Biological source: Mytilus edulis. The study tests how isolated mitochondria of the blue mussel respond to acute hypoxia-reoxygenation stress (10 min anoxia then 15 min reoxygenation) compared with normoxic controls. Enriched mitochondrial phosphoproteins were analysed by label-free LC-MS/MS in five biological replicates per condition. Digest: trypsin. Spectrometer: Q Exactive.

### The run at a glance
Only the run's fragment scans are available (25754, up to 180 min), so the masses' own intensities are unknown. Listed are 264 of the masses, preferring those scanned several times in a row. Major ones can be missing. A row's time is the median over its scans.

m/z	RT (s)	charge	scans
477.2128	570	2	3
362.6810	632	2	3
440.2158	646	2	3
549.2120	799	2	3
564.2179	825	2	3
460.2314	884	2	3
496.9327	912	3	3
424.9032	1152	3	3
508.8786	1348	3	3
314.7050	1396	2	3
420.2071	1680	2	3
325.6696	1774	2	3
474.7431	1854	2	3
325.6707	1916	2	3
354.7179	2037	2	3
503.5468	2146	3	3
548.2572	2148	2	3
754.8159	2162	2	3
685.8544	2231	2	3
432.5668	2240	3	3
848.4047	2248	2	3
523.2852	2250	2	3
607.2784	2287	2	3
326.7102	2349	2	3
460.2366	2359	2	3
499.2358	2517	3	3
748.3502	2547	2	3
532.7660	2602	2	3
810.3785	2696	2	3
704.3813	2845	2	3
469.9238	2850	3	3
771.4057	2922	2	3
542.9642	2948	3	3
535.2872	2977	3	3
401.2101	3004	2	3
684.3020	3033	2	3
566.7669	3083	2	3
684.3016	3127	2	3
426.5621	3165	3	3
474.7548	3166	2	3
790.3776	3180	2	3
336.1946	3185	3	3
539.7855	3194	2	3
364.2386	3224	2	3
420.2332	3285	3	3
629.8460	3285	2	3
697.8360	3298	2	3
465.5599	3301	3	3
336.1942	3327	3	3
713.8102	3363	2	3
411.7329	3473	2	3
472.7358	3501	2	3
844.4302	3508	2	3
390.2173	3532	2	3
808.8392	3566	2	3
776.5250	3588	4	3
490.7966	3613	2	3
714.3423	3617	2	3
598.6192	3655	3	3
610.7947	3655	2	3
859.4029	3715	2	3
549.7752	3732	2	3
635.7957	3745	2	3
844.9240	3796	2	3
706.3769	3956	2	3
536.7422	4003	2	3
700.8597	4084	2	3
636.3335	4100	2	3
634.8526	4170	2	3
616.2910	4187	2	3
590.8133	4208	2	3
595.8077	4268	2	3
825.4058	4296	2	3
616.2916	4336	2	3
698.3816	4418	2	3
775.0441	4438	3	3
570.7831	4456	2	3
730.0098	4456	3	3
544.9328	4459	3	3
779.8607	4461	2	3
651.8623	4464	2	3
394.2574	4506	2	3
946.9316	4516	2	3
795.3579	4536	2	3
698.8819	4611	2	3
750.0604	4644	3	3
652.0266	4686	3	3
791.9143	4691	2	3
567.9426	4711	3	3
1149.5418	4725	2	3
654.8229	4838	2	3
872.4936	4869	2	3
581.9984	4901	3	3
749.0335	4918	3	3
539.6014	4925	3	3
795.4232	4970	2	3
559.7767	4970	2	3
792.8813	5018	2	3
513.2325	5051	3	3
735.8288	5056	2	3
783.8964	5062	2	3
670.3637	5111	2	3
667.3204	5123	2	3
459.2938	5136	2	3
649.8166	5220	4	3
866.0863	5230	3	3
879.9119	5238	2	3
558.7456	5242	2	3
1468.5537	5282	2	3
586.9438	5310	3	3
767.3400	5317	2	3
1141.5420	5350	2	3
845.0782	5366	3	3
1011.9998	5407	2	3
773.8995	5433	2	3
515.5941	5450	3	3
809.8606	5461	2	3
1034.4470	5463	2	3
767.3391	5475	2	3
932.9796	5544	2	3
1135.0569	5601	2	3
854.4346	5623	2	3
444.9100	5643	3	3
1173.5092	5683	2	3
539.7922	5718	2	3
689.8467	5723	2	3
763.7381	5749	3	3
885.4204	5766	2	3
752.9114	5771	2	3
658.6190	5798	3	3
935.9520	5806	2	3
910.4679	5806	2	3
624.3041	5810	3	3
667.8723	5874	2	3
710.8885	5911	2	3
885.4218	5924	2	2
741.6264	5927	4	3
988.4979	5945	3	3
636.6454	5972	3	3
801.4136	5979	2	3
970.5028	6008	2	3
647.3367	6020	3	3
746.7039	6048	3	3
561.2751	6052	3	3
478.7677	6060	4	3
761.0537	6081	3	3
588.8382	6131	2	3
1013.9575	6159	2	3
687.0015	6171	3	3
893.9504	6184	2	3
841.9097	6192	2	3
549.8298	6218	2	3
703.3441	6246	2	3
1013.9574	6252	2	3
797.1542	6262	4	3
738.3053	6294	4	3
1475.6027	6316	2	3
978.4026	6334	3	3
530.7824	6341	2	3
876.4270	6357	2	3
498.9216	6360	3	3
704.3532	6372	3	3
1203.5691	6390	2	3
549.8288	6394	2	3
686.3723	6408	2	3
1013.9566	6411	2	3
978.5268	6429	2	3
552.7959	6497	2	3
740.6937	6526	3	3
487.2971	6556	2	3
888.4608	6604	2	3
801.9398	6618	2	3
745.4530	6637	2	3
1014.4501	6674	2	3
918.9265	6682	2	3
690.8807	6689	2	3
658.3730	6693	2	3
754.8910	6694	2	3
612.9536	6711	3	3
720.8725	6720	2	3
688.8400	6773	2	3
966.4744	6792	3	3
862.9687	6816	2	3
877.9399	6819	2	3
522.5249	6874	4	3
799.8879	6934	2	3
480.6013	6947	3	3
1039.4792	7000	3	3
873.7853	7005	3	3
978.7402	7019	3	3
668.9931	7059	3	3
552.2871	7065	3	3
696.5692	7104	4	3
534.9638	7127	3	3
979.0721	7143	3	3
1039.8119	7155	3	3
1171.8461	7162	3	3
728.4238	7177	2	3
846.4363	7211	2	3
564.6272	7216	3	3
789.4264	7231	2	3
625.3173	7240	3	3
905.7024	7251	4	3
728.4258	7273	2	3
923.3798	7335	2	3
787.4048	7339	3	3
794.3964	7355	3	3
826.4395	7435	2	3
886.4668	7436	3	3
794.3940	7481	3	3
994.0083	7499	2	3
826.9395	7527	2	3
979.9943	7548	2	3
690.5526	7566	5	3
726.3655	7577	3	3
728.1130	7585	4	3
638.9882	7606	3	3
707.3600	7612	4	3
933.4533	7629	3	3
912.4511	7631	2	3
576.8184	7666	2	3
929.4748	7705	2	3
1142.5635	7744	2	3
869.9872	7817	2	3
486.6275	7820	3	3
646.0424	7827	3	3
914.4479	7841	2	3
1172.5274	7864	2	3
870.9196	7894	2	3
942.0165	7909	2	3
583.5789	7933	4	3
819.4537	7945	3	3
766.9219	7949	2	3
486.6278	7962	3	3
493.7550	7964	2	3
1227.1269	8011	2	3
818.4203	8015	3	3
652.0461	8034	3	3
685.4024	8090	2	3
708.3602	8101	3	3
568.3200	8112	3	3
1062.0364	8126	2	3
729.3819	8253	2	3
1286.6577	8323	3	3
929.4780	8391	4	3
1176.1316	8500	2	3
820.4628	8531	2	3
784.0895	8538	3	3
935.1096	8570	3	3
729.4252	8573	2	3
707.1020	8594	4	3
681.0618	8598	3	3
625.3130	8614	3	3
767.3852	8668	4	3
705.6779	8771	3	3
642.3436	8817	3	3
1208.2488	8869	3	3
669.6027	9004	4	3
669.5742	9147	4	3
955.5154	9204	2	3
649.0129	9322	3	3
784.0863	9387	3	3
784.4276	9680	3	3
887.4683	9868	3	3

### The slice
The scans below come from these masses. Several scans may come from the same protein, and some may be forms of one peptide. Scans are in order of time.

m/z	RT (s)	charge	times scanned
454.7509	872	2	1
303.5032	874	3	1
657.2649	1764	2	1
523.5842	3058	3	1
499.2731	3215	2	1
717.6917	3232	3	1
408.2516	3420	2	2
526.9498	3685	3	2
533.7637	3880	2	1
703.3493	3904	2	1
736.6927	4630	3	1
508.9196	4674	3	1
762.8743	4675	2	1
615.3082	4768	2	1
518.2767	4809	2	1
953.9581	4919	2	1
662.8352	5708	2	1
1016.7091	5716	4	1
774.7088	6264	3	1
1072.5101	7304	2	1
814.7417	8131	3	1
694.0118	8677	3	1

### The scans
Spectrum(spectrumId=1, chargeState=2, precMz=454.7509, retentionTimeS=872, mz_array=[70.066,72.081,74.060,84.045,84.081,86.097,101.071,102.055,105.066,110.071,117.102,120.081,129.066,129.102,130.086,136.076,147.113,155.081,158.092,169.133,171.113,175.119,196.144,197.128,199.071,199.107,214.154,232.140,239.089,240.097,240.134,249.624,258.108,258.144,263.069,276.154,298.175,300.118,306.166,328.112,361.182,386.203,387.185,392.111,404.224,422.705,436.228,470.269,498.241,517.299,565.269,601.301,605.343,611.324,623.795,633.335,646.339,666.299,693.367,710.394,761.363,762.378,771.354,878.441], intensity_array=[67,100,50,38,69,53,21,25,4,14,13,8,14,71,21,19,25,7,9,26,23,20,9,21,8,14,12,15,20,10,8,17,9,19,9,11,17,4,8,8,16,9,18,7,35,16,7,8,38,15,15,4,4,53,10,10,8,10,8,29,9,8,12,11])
Best match: TPVLHEGR (0.99)
Explained peaks: 175.119: y1, 232.140: y2, 361.182: y3, 498.241: y4, 249.624: y4²⁺, 611.324: y5, 306.166: y5²⁺, 710.394: y6, 404.224: y7²⁺, 199.107: b2, 298.175: b3, 158.092: y1-NH3, 693.367: y6-NH3, 74.060: a1, 171.113: a2, 169.133: internal PV-CO, 197.128: internal PV, 633.335: internal PVLHEG, 70.066: immonium P, 72.081: immonium V, 84.045: immonium E-H2O, 86.097: immonium L/I, 102.055: immonium E, 110.071: immonium H

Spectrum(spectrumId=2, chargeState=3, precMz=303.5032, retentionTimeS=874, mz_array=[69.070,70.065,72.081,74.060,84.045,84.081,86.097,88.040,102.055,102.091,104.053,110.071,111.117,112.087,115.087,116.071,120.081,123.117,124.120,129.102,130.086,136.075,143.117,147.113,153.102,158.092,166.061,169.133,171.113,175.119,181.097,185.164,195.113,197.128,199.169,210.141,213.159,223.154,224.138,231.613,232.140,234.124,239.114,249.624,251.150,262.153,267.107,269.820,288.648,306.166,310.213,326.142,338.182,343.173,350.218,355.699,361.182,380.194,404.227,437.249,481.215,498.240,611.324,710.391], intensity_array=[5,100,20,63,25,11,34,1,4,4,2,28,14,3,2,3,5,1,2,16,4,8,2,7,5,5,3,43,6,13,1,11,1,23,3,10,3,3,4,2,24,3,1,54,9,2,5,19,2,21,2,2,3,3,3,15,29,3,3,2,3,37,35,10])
The same neutral mass as scan 1, in a different charge state and at about the same time. The peaks in common include scan 1's y2, y3, y4, y4²⁺, y5, y5²⁺, y6 and y7²⁺.
Best match: TPVLHEGR (0.99)
Explained peaks: 175.119: y1, 232.140: y2, 361.182: y3, 181.097: y3²⁺, 498.240: y4, 249.624: y4²⁺, 611.324: y5, 306.166: y5²⁺, 710.391: y6, 355.699: y6²⁺, 404.227: y7²⁺, 269.820: y7³⁺, 158.092: y1-NH3, 343.173: y3-H2O, 481.215: y4-NH3, 74.060: a1, 171.113: a2, 169.133: internal PV-CO, 185.164: internal VL-CO, 197.128: internal PV, 213.159: internal VL, 223.154: internal LH-CO, 239.114: internal HE-CO, 251.150: internal LH, 267.107: internal HE, 310.213: internal PVL, 350.218: internal VLH, 380.194: internal LHE, 70.065: immonium P, 72.081: immonium V, 84.045: immonium E-H2O, 86.097: immonium L/I, 102.055: immonium E, 110.071: immonium H, 112.087: immonium R-NH3

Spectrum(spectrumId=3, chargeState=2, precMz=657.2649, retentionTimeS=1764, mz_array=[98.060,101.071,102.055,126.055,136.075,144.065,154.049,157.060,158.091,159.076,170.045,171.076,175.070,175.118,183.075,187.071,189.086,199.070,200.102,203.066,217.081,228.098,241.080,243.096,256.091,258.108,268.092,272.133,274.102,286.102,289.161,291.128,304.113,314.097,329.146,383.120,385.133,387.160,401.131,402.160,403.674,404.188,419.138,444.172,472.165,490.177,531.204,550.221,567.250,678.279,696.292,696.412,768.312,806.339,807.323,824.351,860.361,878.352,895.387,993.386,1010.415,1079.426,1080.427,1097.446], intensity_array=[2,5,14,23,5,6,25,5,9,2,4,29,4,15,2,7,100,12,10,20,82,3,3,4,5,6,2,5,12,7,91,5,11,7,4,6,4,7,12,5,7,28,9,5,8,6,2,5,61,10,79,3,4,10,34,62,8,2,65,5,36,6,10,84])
Best match: SESDAQEYDGGR (0.99)
Explained peaks: 175.118: y1, 289.161: y3, 404.188: y4, 567.250: y5, 696.292: y6, 824.351: y7, 895.387: y8, 1010.415: y9, 1097.446: y10, 217.081: b2, 304.113: b3, 419.138: b4, 490.177: b5, 158.091: y1-NH3, 272.133: y3-NH3, 387.160: y4-NH3, 550.221: y5-NH3, 678.279: y6-H2O, 806.339: y7-H2O, 807.323: y7-NH3, 403.674: y7-H2O²⁺, 993.386: y9-NH3, 1079.426: y10-H2O, 1080.427: y10-NH3, 199.070: b2-H2O, 286.102: b3-H2O, 401.131: b4-H2O, 472.165: b5-H2O, 189.086: a2, 159.076: internal DA-CO, 175.070: internal SD-CO, 187.071: internal DA, 200.102: internal AQ, 203.066: internal SD, 256.091: internal SDA-H2O, 258.108: internal QE, 274.102: internal SDA, 329.146: internal AQE, 402.160: internal SDAQ, 444.172: internal DAQE, 101.071: immonium Q, 102.055: immonium E, 136.075: immonium Y

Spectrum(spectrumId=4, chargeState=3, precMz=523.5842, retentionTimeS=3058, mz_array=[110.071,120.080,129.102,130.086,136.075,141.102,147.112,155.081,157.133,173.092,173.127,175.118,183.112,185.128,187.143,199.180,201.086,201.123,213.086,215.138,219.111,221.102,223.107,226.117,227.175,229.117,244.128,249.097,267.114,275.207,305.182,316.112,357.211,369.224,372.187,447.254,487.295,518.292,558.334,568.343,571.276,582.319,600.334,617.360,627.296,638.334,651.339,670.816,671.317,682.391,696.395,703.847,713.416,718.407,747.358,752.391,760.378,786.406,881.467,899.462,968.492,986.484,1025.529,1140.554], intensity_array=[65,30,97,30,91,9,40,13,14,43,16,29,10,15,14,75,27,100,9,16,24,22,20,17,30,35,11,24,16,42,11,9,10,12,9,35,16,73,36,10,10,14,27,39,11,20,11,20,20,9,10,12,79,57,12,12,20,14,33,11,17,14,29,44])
Best match: VESEHSFTAANTFK selected as M+1 (0.90)
Explained peaks: 147.112: y1, 651.339: y6, 752.391: y7, 899.462: y8, 986.484: y9, 229.117: b2, 129.102: y1-H2O, 130.086: y1-NH3, 968.492: y9-H2O, 201.123: a2, 226.117: internal TAA-H2O, 244.128: internal TAA, 110.071: immonium H, 120.080: immonium F

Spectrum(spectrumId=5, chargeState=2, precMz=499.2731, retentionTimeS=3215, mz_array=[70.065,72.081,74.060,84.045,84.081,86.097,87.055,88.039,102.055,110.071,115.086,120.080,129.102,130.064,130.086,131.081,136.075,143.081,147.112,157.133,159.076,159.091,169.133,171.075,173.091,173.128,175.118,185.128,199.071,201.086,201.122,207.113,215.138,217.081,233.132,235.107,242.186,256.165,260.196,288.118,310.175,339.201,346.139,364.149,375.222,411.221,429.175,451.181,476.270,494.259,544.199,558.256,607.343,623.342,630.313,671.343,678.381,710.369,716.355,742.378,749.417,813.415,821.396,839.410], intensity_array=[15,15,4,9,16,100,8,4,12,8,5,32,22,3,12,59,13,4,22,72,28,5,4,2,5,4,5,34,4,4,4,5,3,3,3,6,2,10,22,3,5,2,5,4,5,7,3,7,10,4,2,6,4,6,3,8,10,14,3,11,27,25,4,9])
Best match: ALAALM[+15.9949]TYK (0.99)
Explained peaks: 147.112: y1, 310.175: y2, 411.221: y3, 558.256: y4, 671.343: y5, 742.378: y6, 813.415: y7, 185.128: b2, 256.165: b3, 129.102: y1-H2O, 130.086: y1-NH3, 494.259: y4-CH4SO, 607.343: y5-CH4SO, 678.381: y6-CH4SO, 749.417: y7-CH4SO, 157.133: a2, 115.086: internal AA-CO, 143.081: internal AA, 74.060: immonium T, 84.081: immonium K-NH3, 86.097: immonium L/I, 136.075: immonium Y

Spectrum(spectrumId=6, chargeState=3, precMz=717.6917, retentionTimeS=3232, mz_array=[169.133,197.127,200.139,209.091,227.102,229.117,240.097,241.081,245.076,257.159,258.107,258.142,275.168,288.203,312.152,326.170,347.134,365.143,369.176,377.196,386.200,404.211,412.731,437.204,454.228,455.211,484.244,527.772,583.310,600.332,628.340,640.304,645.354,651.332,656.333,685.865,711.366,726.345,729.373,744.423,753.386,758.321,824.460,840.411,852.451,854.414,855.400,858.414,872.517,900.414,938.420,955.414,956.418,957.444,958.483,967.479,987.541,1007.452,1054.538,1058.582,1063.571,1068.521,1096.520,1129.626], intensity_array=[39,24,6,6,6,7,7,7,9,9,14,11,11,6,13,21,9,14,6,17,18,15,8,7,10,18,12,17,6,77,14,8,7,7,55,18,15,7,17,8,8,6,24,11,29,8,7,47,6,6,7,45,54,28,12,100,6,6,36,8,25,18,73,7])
Best match: not identified

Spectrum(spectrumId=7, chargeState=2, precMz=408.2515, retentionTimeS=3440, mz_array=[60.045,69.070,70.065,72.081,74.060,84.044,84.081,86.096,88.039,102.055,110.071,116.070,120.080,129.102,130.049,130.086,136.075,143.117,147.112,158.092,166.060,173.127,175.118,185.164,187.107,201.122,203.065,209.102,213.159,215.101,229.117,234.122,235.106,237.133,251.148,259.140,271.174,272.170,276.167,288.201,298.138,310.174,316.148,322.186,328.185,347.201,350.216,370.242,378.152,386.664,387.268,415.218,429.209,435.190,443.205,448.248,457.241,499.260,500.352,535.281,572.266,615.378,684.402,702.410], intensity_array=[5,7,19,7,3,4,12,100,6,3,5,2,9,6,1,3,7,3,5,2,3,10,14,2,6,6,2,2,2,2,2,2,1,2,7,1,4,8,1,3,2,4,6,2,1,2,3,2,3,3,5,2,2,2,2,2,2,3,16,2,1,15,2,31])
Best match: ISDIVLR (0.95)
Explained peaks: 175.118: y1, 288.201: y2, 387.268: y3, 500.352: y4, 615.378: y5, 702.410: y6, 201.122: b2, 316.148: b3, 158.092: y1-NH3, 271.174: y2-NH3, 370.242: y3-NH3, 684.402: y6-H2O, 298.138: b3-H2O, 173.127: a2, 185.164: internal IV-CO, 203.065: internal SD, 213.159: internal IV, 229.117: internal DI, 328.185: internal DIV, 415.218: internal SDIV, 60.045: immonium S, 72.081: immonium V, 86.096: immonium L/I, 88.039: immonium D

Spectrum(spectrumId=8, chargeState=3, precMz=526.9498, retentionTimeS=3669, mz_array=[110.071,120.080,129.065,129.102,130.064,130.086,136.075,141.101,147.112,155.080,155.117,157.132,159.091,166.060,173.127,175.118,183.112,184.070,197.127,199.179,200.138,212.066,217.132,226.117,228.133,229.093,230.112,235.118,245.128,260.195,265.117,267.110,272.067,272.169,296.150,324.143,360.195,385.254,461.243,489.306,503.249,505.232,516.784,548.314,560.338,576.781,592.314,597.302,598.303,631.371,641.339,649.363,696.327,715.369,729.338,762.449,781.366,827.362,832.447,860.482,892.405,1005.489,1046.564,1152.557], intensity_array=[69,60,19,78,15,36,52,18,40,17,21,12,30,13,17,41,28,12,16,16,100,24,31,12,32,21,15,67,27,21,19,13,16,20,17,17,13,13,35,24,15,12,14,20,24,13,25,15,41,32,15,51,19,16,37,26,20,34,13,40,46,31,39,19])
Best match: NLAPHWTQAATQLK (0.99)
Explained peaks: 147.112: y1, 260.195: y2, 489.306: y4, 560.338: y5, 631.371: y6, 860.482: y8, 1046.564: y9, 592.314: y10²⁺, 228.133: b2, 129.102: y1-H2O, 130.086: y1-NH3, 200.138: a2, 110.071: immonium H, 159.091: immonium W

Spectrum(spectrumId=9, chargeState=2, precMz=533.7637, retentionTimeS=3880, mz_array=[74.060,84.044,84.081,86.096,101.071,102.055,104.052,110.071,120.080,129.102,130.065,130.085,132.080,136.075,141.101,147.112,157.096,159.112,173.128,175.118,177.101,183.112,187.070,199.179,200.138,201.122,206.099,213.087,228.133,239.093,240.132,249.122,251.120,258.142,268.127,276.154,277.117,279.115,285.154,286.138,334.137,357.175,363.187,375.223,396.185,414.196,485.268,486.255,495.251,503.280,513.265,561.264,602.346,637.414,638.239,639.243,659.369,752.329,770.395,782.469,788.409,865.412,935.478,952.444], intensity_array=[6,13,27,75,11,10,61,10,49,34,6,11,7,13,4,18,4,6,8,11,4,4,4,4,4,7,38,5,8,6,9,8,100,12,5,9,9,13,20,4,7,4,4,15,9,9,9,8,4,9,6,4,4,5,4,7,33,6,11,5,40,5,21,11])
Best match: MFEGVQVEK (0.99)
Explained peaks: 147.112: y1, 276.154: y2, 375.223: y3, 503.280: y4, 602.346: y5, 659.369: y6, 788.409: y7, 935.478: y8, 279.115: b2, 129.102: y1-H2O, 130.085: y1-NH3, 258.142: y2-H2O, 485.268: y4-H2O, 486.255: y4-NH3, 770.395: y7-H2O, 251.120: a2, 157.096: internal GV, 187.070: internal EG, 200.138: internal VQ-CO, 228.133: internal VQ, 249.122: internal FE-CO, 268.127: internal EGV-H2O, 277.117: internal FE, 285.154: internal GVQ, 286.138: internal EGV, 334.137: internal FEG, 357.175: internal QVE, 414.196: internal EGVQ, 84.044: immonium E-H2O, 84.081: immonium K-NH3, 101.071: immonium Q, 102.055: immonium E, 104.052: immonium M, 120.080: immonium F

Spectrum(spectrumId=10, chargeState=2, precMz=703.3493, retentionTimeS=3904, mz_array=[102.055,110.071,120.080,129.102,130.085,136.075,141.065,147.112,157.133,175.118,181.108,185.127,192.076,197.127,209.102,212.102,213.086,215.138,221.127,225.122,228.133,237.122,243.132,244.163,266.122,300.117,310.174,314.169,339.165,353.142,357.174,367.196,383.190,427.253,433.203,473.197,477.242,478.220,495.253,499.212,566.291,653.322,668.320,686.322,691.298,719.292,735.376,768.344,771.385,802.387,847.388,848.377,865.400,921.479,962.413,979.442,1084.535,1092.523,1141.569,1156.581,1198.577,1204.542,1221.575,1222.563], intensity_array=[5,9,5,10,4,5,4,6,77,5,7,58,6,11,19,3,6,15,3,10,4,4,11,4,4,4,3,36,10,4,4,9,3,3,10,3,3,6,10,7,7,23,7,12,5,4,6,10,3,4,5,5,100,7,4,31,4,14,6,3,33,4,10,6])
Best match: AIELNPDSAQGYK (0.99)
Explained peaks: 147.112: y1, 310.174: y2, 367.196: y3, 495.253: y4, 566.291: y5, 653.322: y6, 768.344: y7, 865.400: y8, 433.203: y8²⁺, 979.442: y9, 1092.523: y10, 1221.575: y11, 185.127: b2, 314.169: b3, 427.253: b4, 129.102: y1-H2O, 130.085: y1-NH3, 477.242: y4-H2O, 847.388: y8-H2O, 848.377: y8-NH3, 962.413: y9-NH3, 1204.542: y11-NH3, 157.133: a2, 212.102: internal NP, 213.086: internal PD, 215.138: internal IE-CO, 225.122: internal IE-H2O, 228.133: internal LN, 243.132: internal IE, 300.117: internal PDS, 339.165: internal ELN-H2O, 357.174: internal ELN, 499.212: internal PDSAQ, 102.055: immonium E, 136.075: immonium Y

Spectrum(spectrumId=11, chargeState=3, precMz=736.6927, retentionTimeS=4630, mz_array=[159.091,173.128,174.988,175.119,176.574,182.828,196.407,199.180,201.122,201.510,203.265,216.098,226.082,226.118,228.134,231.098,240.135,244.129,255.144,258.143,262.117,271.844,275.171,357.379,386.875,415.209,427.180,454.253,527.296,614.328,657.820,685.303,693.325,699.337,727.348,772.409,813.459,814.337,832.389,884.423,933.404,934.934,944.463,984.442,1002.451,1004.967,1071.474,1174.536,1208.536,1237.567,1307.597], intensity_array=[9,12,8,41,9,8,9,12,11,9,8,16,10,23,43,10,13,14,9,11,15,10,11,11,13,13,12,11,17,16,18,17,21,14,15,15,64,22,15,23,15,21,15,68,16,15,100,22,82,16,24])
Best match: ISGASEKDIVHSGLEYSMER (0.90)
Explained peaks: 175.119: y1, 685.303: y5, 814.337: y6, 984.442: y8, 1071.474: y9, 1208.536: y10, 1307.597: y11, 201.122: b2, 258.143: b3, 240.135: b3-H2O, 884.423: b9-NH3, 173.128: a2, 216.098: internal SGA, 244.129: internal KD

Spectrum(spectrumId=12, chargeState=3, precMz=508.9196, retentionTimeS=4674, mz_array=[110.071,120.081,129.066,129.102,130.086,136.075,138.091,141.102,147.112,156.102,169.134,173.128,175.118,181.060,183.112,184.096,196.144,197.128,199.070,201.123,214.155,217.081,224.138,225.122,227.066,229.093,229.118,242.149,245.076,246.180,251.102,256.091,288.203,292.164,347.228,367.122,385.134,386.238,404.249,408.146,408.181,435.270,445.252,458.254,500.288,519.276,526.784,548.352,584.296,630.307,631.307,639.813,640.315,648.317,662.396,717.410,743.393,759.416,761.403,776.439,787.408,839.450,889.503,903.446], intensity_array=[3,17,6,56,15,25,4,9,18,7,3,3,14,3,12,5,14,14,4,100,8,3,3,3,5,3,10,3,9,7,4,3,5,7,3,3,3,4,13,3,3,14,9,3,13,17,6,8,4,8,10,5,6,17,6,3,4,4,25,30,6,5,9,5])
Best match: DLEDYKIEN[+0.9840]GTVK (0.99)
Explained peaks: 147.112: y1, 246.180: y2, 347.228: y3, 404.249: y4, 519.276: y5, 648.317: y6, 761.403: y7, 889.503: y8, 445.252: y8²⁺, 526.784: y9²⁺, 584.296: y10²⁺, 229.118: b2, 129.102: y1-H2O, 130.086: y1-NH3, 386.238: y4-H2O, 630.307: y6-H2O, 743.393: y7-H2O, 639.813: y11-H2O²⁺, 201.123: a2, 217.081: internal ED-CO, 227.066: internal ED-H2O, 245.076: internal ED, 292.164: internal YK, 136.075: immonium Y, 640.315: y11-H2O²⁺ iso1

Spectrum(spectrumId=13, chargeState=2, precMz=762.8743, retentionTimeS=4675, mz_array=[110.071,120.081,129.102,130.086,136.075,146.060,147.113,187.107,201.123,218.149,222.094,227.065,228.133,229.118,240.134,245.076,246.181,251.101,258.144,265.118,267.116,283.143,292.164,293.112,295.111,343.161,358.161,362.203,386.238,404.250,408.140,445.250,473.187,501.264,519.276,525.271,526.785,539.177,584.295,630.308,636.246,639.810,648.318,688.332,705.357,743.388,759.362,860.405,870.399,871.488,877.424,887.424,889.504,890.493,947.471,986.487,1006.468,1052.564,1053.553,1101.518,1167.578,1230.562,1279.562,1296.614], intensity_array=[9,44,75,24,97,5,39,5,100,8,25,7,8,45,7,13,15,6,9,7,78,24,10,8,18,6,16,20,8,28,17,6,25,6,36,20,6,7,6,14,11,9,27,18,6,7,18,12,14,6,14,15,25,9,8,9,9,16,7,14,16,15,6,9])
The same neutral mass as scan 12, in a different charge state and at about the same time. Recurring here: scan 12's y2, y4, y5, y6, y8, y8²⁺, y9²⁺ and y10²⁺.
Best match: DLEDYKIEN[+0.9840]GTVK (0.99)
Explained peaks: 147.113: y1, 246.181: y2, 404.250: y4, 519.276: y5, 648.318: y6, 889.504: y8, 445.250: y8²⁺, 1052.564: y9, 526.785: y9²⁺, 1167.578: y10, 584.295: y10²⁺, 1296.614: y11, 705.357: y12²⁺, 229.118: b2, 358.161: b3, 473.187: b4, 636.246: b5, 877.424: b7, 1006.468: b8, 1279.562: b11, 129.102: y1-H2O, 130.086: y1-NH3, 386.238: y4-H2O, 501.264: y5-H2O, 630.308: y6-H2O, 743.388: y7-H2O, 871.488: y8-H2O, 639.810: y11-H2O²⁺, 860.405: b7-NH3, 201.123: a2, 227.065: internal ED-H2O, 240.134: internal GTV-H2O, 245.076: internal ED, 258.144: internal GTV, 292.164: internal YK, 408.140: internal EDY, 136.075: immonium Y

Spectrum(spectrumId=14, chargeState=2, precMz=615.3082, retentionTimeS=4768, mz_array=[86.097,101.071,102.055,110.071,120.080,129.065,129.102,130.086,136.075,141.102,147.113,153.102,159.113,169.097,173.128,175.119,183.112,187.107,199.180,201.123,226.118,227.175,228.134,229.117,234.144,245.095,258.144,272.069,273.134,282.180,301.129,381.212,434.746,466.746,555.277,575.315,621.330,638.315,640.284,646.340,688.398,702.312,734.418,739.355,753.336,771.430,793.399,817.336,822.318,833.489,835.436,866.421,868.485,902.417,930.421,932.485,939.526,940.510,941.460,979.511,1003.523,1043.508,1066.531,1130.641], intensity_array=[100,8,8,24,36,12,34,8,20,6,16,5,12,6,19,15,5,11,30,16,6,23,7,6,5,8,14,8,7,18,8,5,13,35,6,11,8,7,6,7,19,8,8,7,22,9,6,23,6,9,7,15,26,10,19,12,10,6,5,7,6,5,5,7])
Best match: VSLIDM[+15.9949]SSFSK (0.99)
Explained peaks: 147.113: y1, 234.144: y2, 381.212: y3, 555.277: y5, 702.312: y6, 817.336: y7, 930.421: y8, 1043.508: y9, 187.107: b2, 129.102: y1-H2O, 130.086: y1-NH3, 638.315: y6-CH4SO, 753.336: y7-CH4SO, 866.421: y8-CH4SO, 979.511: y9-CH4SO, 169.097: b2-H2O, 282.180: b3-H2O, 159.113: a2, 86.097: immonium L/I, 120.080: immonium F

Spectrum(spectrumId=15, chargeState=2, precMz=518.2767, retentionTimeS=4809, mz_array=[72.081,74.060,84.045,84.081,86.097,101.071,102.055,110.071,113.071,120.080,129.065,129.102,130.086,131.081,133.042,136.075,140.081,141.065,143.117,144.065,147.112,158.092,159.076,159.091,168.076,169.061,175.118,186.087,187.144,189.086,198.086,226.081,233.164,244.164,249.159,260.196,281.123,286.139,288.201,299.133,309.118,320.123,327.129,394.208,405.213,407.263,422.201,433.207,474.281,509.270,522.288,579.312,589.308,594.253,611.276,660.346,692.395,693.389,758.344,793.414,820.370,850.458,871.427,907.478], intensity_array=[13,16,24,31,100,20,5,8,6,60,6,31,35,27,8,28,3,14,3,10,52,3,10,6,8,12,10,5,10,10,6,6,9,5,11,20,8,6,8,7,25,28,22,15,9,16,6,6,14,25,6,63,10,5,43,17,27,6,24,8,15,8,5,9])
Best match: QGGTLGDFIK (0.99)
Explained peaks: 147.112: y1, 260.196: y2, 407.263: y3, 522.288: y4, 579.312: y5, 692.395: y6, 850.458: y8, 907.478: y9, 186.087: b2, 129.102: y1-H2O, 130.086: y1-NH3, 168.076: b2-H2O, 169.061: b2-NH3, 226.081: b3-NH3, 327.129: b4-NH3, 611.276: b7-H2O, 758.344: b8-H2O, 871.427: b9-H2O, 101.071: a1, 158.092: a2, 509.270: p-H2O²⁺, 131.081: internal GT-CO, 141.065: internal GT-H2O, 159.076: internal GT, 286.139: internal LGD, 320.123: internal GDF, 433.207: internal LGDF, 74.060: immonium T, 84.045: immonium Q-NH3, 84.081: immonium K-NH3, 86.097: immonium L/I, 120.080: immonium F

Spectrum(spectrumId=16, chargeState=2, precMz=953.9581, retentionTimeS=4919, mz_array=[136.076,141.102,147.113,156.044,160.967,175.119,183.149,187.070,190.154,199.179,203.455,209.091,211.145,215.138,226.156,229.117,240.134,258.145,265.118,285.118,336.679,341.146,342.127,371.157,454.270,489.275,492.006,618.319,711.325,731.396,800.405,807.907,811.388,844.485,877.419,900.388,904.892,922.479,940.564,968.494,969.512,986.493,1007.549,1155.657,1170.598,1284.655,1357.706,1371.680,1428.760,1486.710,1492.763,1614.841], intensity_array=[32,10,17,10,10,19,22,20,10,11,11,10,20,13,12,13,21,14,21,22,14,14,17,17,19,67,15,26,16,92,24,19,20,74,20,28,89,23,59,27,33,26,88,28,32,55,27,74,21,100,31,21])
Best match: YEKDSNYYLLESVQR (0.99)
Explained peaks: 175.119: y1, 489.275: y4, 618.319: y5, 731.396: y6, 844.485: y7, 1007.549: y8, 1284.655: y10, 1371.680: y11, 1486.710: y12, 807.907: y13²⁺, 265.118: a2, 240.134: internal EK-H2O, 258.145: internal EK, 136.076: immonium Y

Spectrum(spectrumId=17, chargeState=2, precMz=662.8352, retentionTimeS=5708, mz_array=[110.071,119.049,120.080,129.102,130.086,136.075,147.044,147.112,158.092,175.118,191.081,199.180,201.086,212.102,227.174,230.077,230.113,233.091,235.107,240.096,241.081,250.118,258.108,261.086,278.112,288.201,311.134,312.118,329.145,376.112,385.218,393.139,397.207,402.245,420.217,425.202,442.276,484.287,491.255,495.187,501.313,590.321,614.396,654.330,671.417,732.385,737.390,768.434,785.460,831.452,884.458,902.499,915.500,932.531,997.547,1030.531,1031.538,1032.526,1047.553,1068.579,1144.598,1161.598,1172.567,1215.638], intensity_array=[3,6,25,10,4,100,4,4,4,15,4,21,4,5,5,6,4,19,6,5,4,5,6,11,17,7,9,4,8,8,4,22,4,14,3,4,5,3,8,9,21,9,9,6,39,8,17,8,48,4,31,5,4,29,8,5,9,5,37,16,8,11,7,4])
Best match: YNDFNGLVNLR (0.99)
Explained peaks: 175.118: y1, 288.201: y2, 402.245: y3, 501.313: y4, 614.396: y5, 671.417: y6, 785.460: y7, 932.531: y8, 1047.553: y9, 1161.598: y10, 278.112: b2, 393.139: b3, 158.092: y1-NH3, 385.218: y3-NH3, 484.287: y4-NH3, 768.434: y7-NH3, 915.500: y8-NH3, 1030.531: y9-NH3, 261.086: b2-NH3, 376.112: b3-NH3, 250.118: a2, 230.077: internal ND, 120.080: immonium F, 136.075: immonium Y
Another precursor seems to contribute: QEAIFFVAGTSR [z=2] - 258.108: b2, 329.145: b3, 420.217: y4, 491.255: y5, 590.321: y6, 737.390: y7, 884.458: y8, 997.547: y9, 1068.579: y10

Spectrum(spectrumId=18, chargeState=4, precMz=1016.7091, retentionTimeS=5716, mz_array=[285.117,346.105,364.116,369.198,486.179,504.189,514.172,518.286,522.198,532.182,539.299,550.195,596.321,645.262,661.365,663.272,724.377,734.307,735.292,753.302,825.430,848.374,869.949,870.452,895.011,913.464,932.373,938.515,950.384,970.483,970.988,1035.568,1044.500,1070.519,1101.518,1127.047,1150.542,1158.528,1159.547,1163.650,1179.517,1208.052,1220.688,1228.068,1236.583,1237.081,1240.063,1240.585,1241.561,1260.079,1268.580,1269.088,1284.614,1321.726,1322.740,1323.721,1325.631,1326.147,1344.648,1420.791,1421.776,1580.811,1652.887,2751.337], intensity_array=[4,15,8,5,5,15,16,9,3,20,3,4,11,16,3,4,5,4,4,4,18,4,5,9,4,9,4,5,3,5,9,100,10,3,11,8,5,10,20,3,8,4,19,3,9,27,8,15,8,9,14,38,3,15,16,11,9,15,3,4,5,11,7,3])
Best match: EM[+15.9949]SWIADTYSNTLGYNDM[+15.9949]NSSAC[+57.0215]VTGKPITQGGIHGR (0.99)
Explained peaks: 369.198: y3, 539.299: y5, 596.321: y6, 724.377: y7, 825.430: y8, 938.515: y9, 1035.568: y10, 518.286: y10²⁺, 1163.650: y11, 1220.688: y12, 1321.726: y13, 661.365: y13²⁺, 1420.791: y14, 1580.811: y15, 869.949: y17²⁺, 913.464: y18²⁺, 970.483: y19²⁺, 1101.518: y21²⁺, 1158.528: y22²⁺, 1240.063: y23²⁺, 1268.580: y24²⁺, 364.116: b3, 550.195: b4, 663.272: b5, 734.307: b6, 950.384: b8, 1236.583: y24-CH4SO²⁺, 1260.079: y24-NH3²⁺, 346.105: b3-H2O, 532.182: b4-H2O, 645.262: b5-H2O, 932.373: b8-H2O, 522.198: a4, 870.452: y17²⁺ iso1, 970.988: y19²⁺ iso1, 1269.088: y24²⁺ iso1, 1322.740: y13 iso1

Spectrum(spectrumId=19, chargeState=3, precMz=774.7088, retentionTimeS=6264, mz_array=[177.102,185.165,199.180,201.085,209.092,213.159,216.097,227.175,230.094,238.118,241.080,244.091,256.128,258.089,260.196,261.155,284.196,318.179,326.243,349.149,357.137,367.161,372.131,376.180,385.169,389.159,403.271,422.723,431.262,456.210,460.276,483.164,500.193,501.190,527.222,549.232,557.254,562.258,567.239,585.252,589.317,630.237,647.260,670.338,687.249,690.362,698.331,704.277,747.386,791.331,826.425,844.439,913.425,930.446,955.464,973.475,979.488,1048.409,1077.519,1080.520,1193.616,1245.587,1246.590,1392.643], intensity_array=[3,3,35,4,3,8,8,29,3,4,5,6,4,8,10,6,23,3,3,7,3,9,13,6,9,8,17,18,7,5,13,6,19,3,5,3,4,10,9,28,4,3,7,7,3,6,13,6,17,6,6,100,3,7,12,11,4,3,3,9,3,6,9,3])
Best match: ILGFPC[+57.0215]NQFGSQEPGTEAEIK (0.99)
Explained peaks: 260.196: y2, 460.276: y4, 589.317: y5, 690.362: y6, 747.386: y7, 844.439: y8, 422.723: y8²⁺, 973.475: y9, 1245.587: y12, 1392.643: y13, 227.175: b2, 284.196: b3, 431.262: b4, 930.446: b8, 1077.519: b9, 826.425: y8-H2O, 955.464: y9-H2O, 670.338: b6-H2O, 913.425: b8-NH3, 199.180: a2, 403.271: a4, 201.085: internal EA, 216.097: internal SQ, 230.094: internal PC[+57.0215]-CO, 238.118: internal PGT-H2O, 256.128: internal PGT, 258.089: internal PC[+57.0215], 318.179: internal LGF, 372.131: internal PC[+57.0215]N, 385.169: internal EPGT, 456.210: internal PGTEA, 500.193: internal PC[+57.0215]NQ, 585.252: internal PGTEAE, 647.260: internal PC[+57.0215]NQF, 704.277: internal PC[+57.0215]NQFG, 1246.590: y12 iso1

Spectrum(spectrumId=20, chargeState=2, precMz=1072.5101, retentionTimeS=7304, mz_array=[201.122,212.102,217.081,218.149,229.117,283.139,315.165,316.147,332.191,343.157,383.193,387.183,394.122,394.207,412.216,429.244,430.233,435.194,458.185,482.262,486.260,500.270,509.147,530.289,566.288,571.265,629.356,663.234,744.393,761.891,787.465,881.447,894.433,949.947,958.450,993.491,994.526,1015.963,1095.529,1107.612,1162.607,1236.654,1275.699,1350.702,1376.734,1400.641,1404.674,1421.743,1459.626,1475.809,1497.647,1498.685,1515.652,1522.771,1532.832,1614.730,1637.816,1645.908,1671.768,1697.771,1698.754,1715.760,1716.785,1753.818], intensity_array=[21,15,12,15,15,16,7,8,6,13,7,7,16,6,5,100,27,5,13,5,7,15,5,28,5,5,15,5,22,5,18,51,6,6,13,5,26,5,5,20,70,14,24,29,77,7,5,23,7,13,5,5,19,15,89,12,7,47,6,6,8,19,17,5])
Best match: LDYDDTANELLHDVTPNAK (0.99)
Explained peaks: 218.149: y2, 332.191: y3, 429.244: y4, 530.289: y5, 629.356: y6, 744.393: y7, 881.447: y8, 994.526: y9, 1107.612: y10, 1236.654: y11, 1350.702: y12, 1421.743: y13, 1522.771: y14, 761.891: y14²⁺, 1637.816: y15, 958.450: y17²⁺, 1015.963: y18²⁺, 229.117: b2, 1400.641: b12, 1515.652: b13, 1614.730: b14, 1715.760: b15, 315.165: y3-NH3, 412.216: y4-NH3, 949.947: y17-NH3²⁺, 1497.647: b13-H2O, 1697.771: b15-H2O, 1698.754: b15-NH3, 201.122: a2, 212.102: internal PN, 217.081: internal DT, 283.139: internal PNA, 316.147: internal DVT, 394.122: internal DYD, 509.147: internal DYDD

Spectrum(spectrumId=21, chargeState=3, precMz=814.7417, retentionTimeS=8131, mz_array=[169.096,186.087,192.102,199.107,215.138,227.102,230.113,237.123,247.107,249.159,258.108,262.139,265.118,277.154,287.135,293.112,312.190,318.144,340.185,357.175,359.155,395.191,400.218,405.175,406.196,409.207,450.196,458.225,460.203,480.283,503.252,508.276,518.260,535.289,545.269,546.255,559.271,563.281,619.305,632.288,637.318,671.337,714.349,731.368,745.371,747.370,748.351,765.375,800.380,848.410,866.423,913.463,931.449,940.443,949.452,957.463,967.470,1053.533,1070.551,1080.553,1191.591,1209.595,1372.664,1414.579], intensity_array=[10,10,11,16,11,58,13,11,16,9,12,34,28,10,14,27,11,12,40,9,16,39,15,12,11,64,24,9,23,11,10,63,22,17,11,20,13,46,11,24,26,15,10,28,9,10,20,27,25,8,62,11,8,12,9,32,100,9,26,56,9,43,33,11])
Best match: unassigned

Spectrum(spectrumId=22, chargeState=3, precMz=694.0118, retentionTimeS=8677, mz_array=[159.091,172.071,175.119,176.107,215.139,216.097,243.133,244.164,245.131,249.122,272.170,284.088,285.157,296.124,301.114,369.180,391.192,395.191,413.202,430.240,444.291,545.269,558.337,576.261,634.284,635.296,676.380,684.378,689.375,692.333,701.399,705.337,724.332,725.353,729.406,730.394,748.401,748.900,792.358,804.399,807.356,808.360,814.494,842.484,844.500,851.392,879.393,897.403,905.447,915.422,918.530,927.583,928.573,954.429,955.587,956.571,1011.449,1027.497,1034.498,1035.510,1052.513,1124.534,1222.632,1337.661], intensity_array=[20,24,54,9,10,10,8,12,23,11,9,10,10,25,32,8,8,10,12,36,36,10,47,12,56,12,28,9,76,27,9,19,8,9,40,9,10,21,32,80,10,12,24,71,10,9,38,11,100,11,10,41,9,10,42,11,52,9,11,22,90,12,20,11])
Best match: GNELTNIDGIFTDMNGLVR selected as M+1 (0.98)
Explained peaks: 175.119: y1, 444.291: y4, 558.337: y5, 689.375: y6, 804.399: y7, 905.447: y8, 1052.513: y9, 1222.632: y11, 1337.661: y12, 172.071: b2, 301.114: b3, 1027.497: b10, 1034.498: y9-H2O, 284.088: b3-NH3, 725.353: b7-NH3, 897.403: b9-NH3, 215.139: internal LT, 216.097: internal TN, 243.133: internal EL, 249.122: internal FT, 285.157: internal NGL

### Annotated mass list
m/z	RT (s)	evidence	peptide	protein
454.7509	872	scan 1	TPVLHEGR	DNASE2 (A0A8S3TYD3)
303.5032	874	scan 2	TPVLHEGR	DNASE2 (A0A8S3TYD3)
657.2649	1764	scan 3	SESDAQEYDGGR	protein disulfide-isomerase (A0A8S3PWP0)
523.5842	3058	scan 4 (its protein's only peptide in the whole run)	VESEHSFTAANTFK selected as M+1	Protein cereblon (A0A8S3VFF8) (rests on one peptide)
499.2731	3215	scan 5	ALAALM[+15.9949]TYK	Glutamate dehydrogenase (A0A8S3S6K6)
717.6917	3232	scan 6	not assigned	-
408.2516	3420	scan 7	ISDIVLR	Uncharacterized protein (A0A8S3V091)
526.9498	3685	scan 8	NLAPHWTQAATQLK	protein disulfide-isomerase (A0A8S3PWP0)
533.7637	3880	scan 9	MFEGVQVEK	PDPR (A0A8S3T426)
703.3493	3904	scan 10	AIELNPDSAQGYK	ST13 (A0A8S3RF16)
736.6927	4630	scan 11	ISGASEKDIVHSGLEYSMER	Glutamate dehydrogenase (A0A8S3S6K6)
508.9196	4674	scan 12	DLEDYKIEN[+0.9840]GTVK	Glutamate dehydrogenase (A0A8S3S6K6)
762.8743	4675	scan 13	DLEDYKIEN[+0.9840]GTVK	Glutamate dehydrogenase (A0A8S3S6K6)
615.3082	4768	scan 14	VSLIDM[+15.9949]SSFSK	PDPR (A0A8S3T426)
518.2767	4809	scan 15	QGGTLGDFIK	Glutathione peroxidase (A0A8S3QHL2)
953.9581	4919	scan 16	YEKDSNYYLLESVQR	Glutamate dehydrogenase (A0A8S3S6K6)
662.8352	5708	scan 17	YNDFNGLVNLR	Uncharacterized protein (A0A8S3V091)
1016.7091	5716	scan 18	EM[+15.9949]SWIADTYSNTLGYNDM[+15.9949]NSSAC[+57.0215]VTGKPITQGGIHGR	Glutamate dehydrogenase (A0A8S3S6K6)
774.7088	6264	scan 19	ILGFPC[+57.0215]NQFGSQEPGTEAEIK	Glutathione peroxidase (A0A8S3QHL2)
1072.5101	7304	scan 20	LDYDDTANELLHDVTPNAK	ST13 (A0A8S3RF16)
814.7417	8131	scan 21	not assigned	-
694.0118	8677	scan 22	GNELTNIDGIFTDMNGLVR selected as M+1	Uncharacterized protein (A0A8S3V091)

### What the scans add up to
- Scans 3 and 8: 2 peptides of protein disulfide-isomerase (MEDL_3783, A0A8S3PWP0). These scans cover residues 52-65 and 102-113 of its 294 residues.
- Scans 5, 11, 12, 13, 16 and 18: 5 peptides of Glutamate dehydrogenase (MEDL_31120, A0A8S3S6K6). These scans cover residues 139-147, 208-244, 323-335, 434-448 and 473-492 of its 534 residues.
- Scans 7, 17 and 22: 3 peptides of Uncharacterized protein (MEDL_62856, A0A8S3V091). These scans cover residues 93-103 and 126-151 of its 313 residues.
- Scans 9 and 14: 2 peptides of PDPR (MEDL_41293, A0A8S3T426). These scans cover residues 138-146 and 340-350 of its 547 residues.
- Scans 10 and 20: 2 peptides of ST13 (MEDL_22120, A0A8S3RF16). These scans cover residues 175-187 and 212-230 of its 401 residues.
- Scans 15 and 19: 2 peptides of Glutathione peroxidase (MEDL_9156, A0A8S3QHL2). These scans cover residues 76-96 and 131-140 of its 178 residues.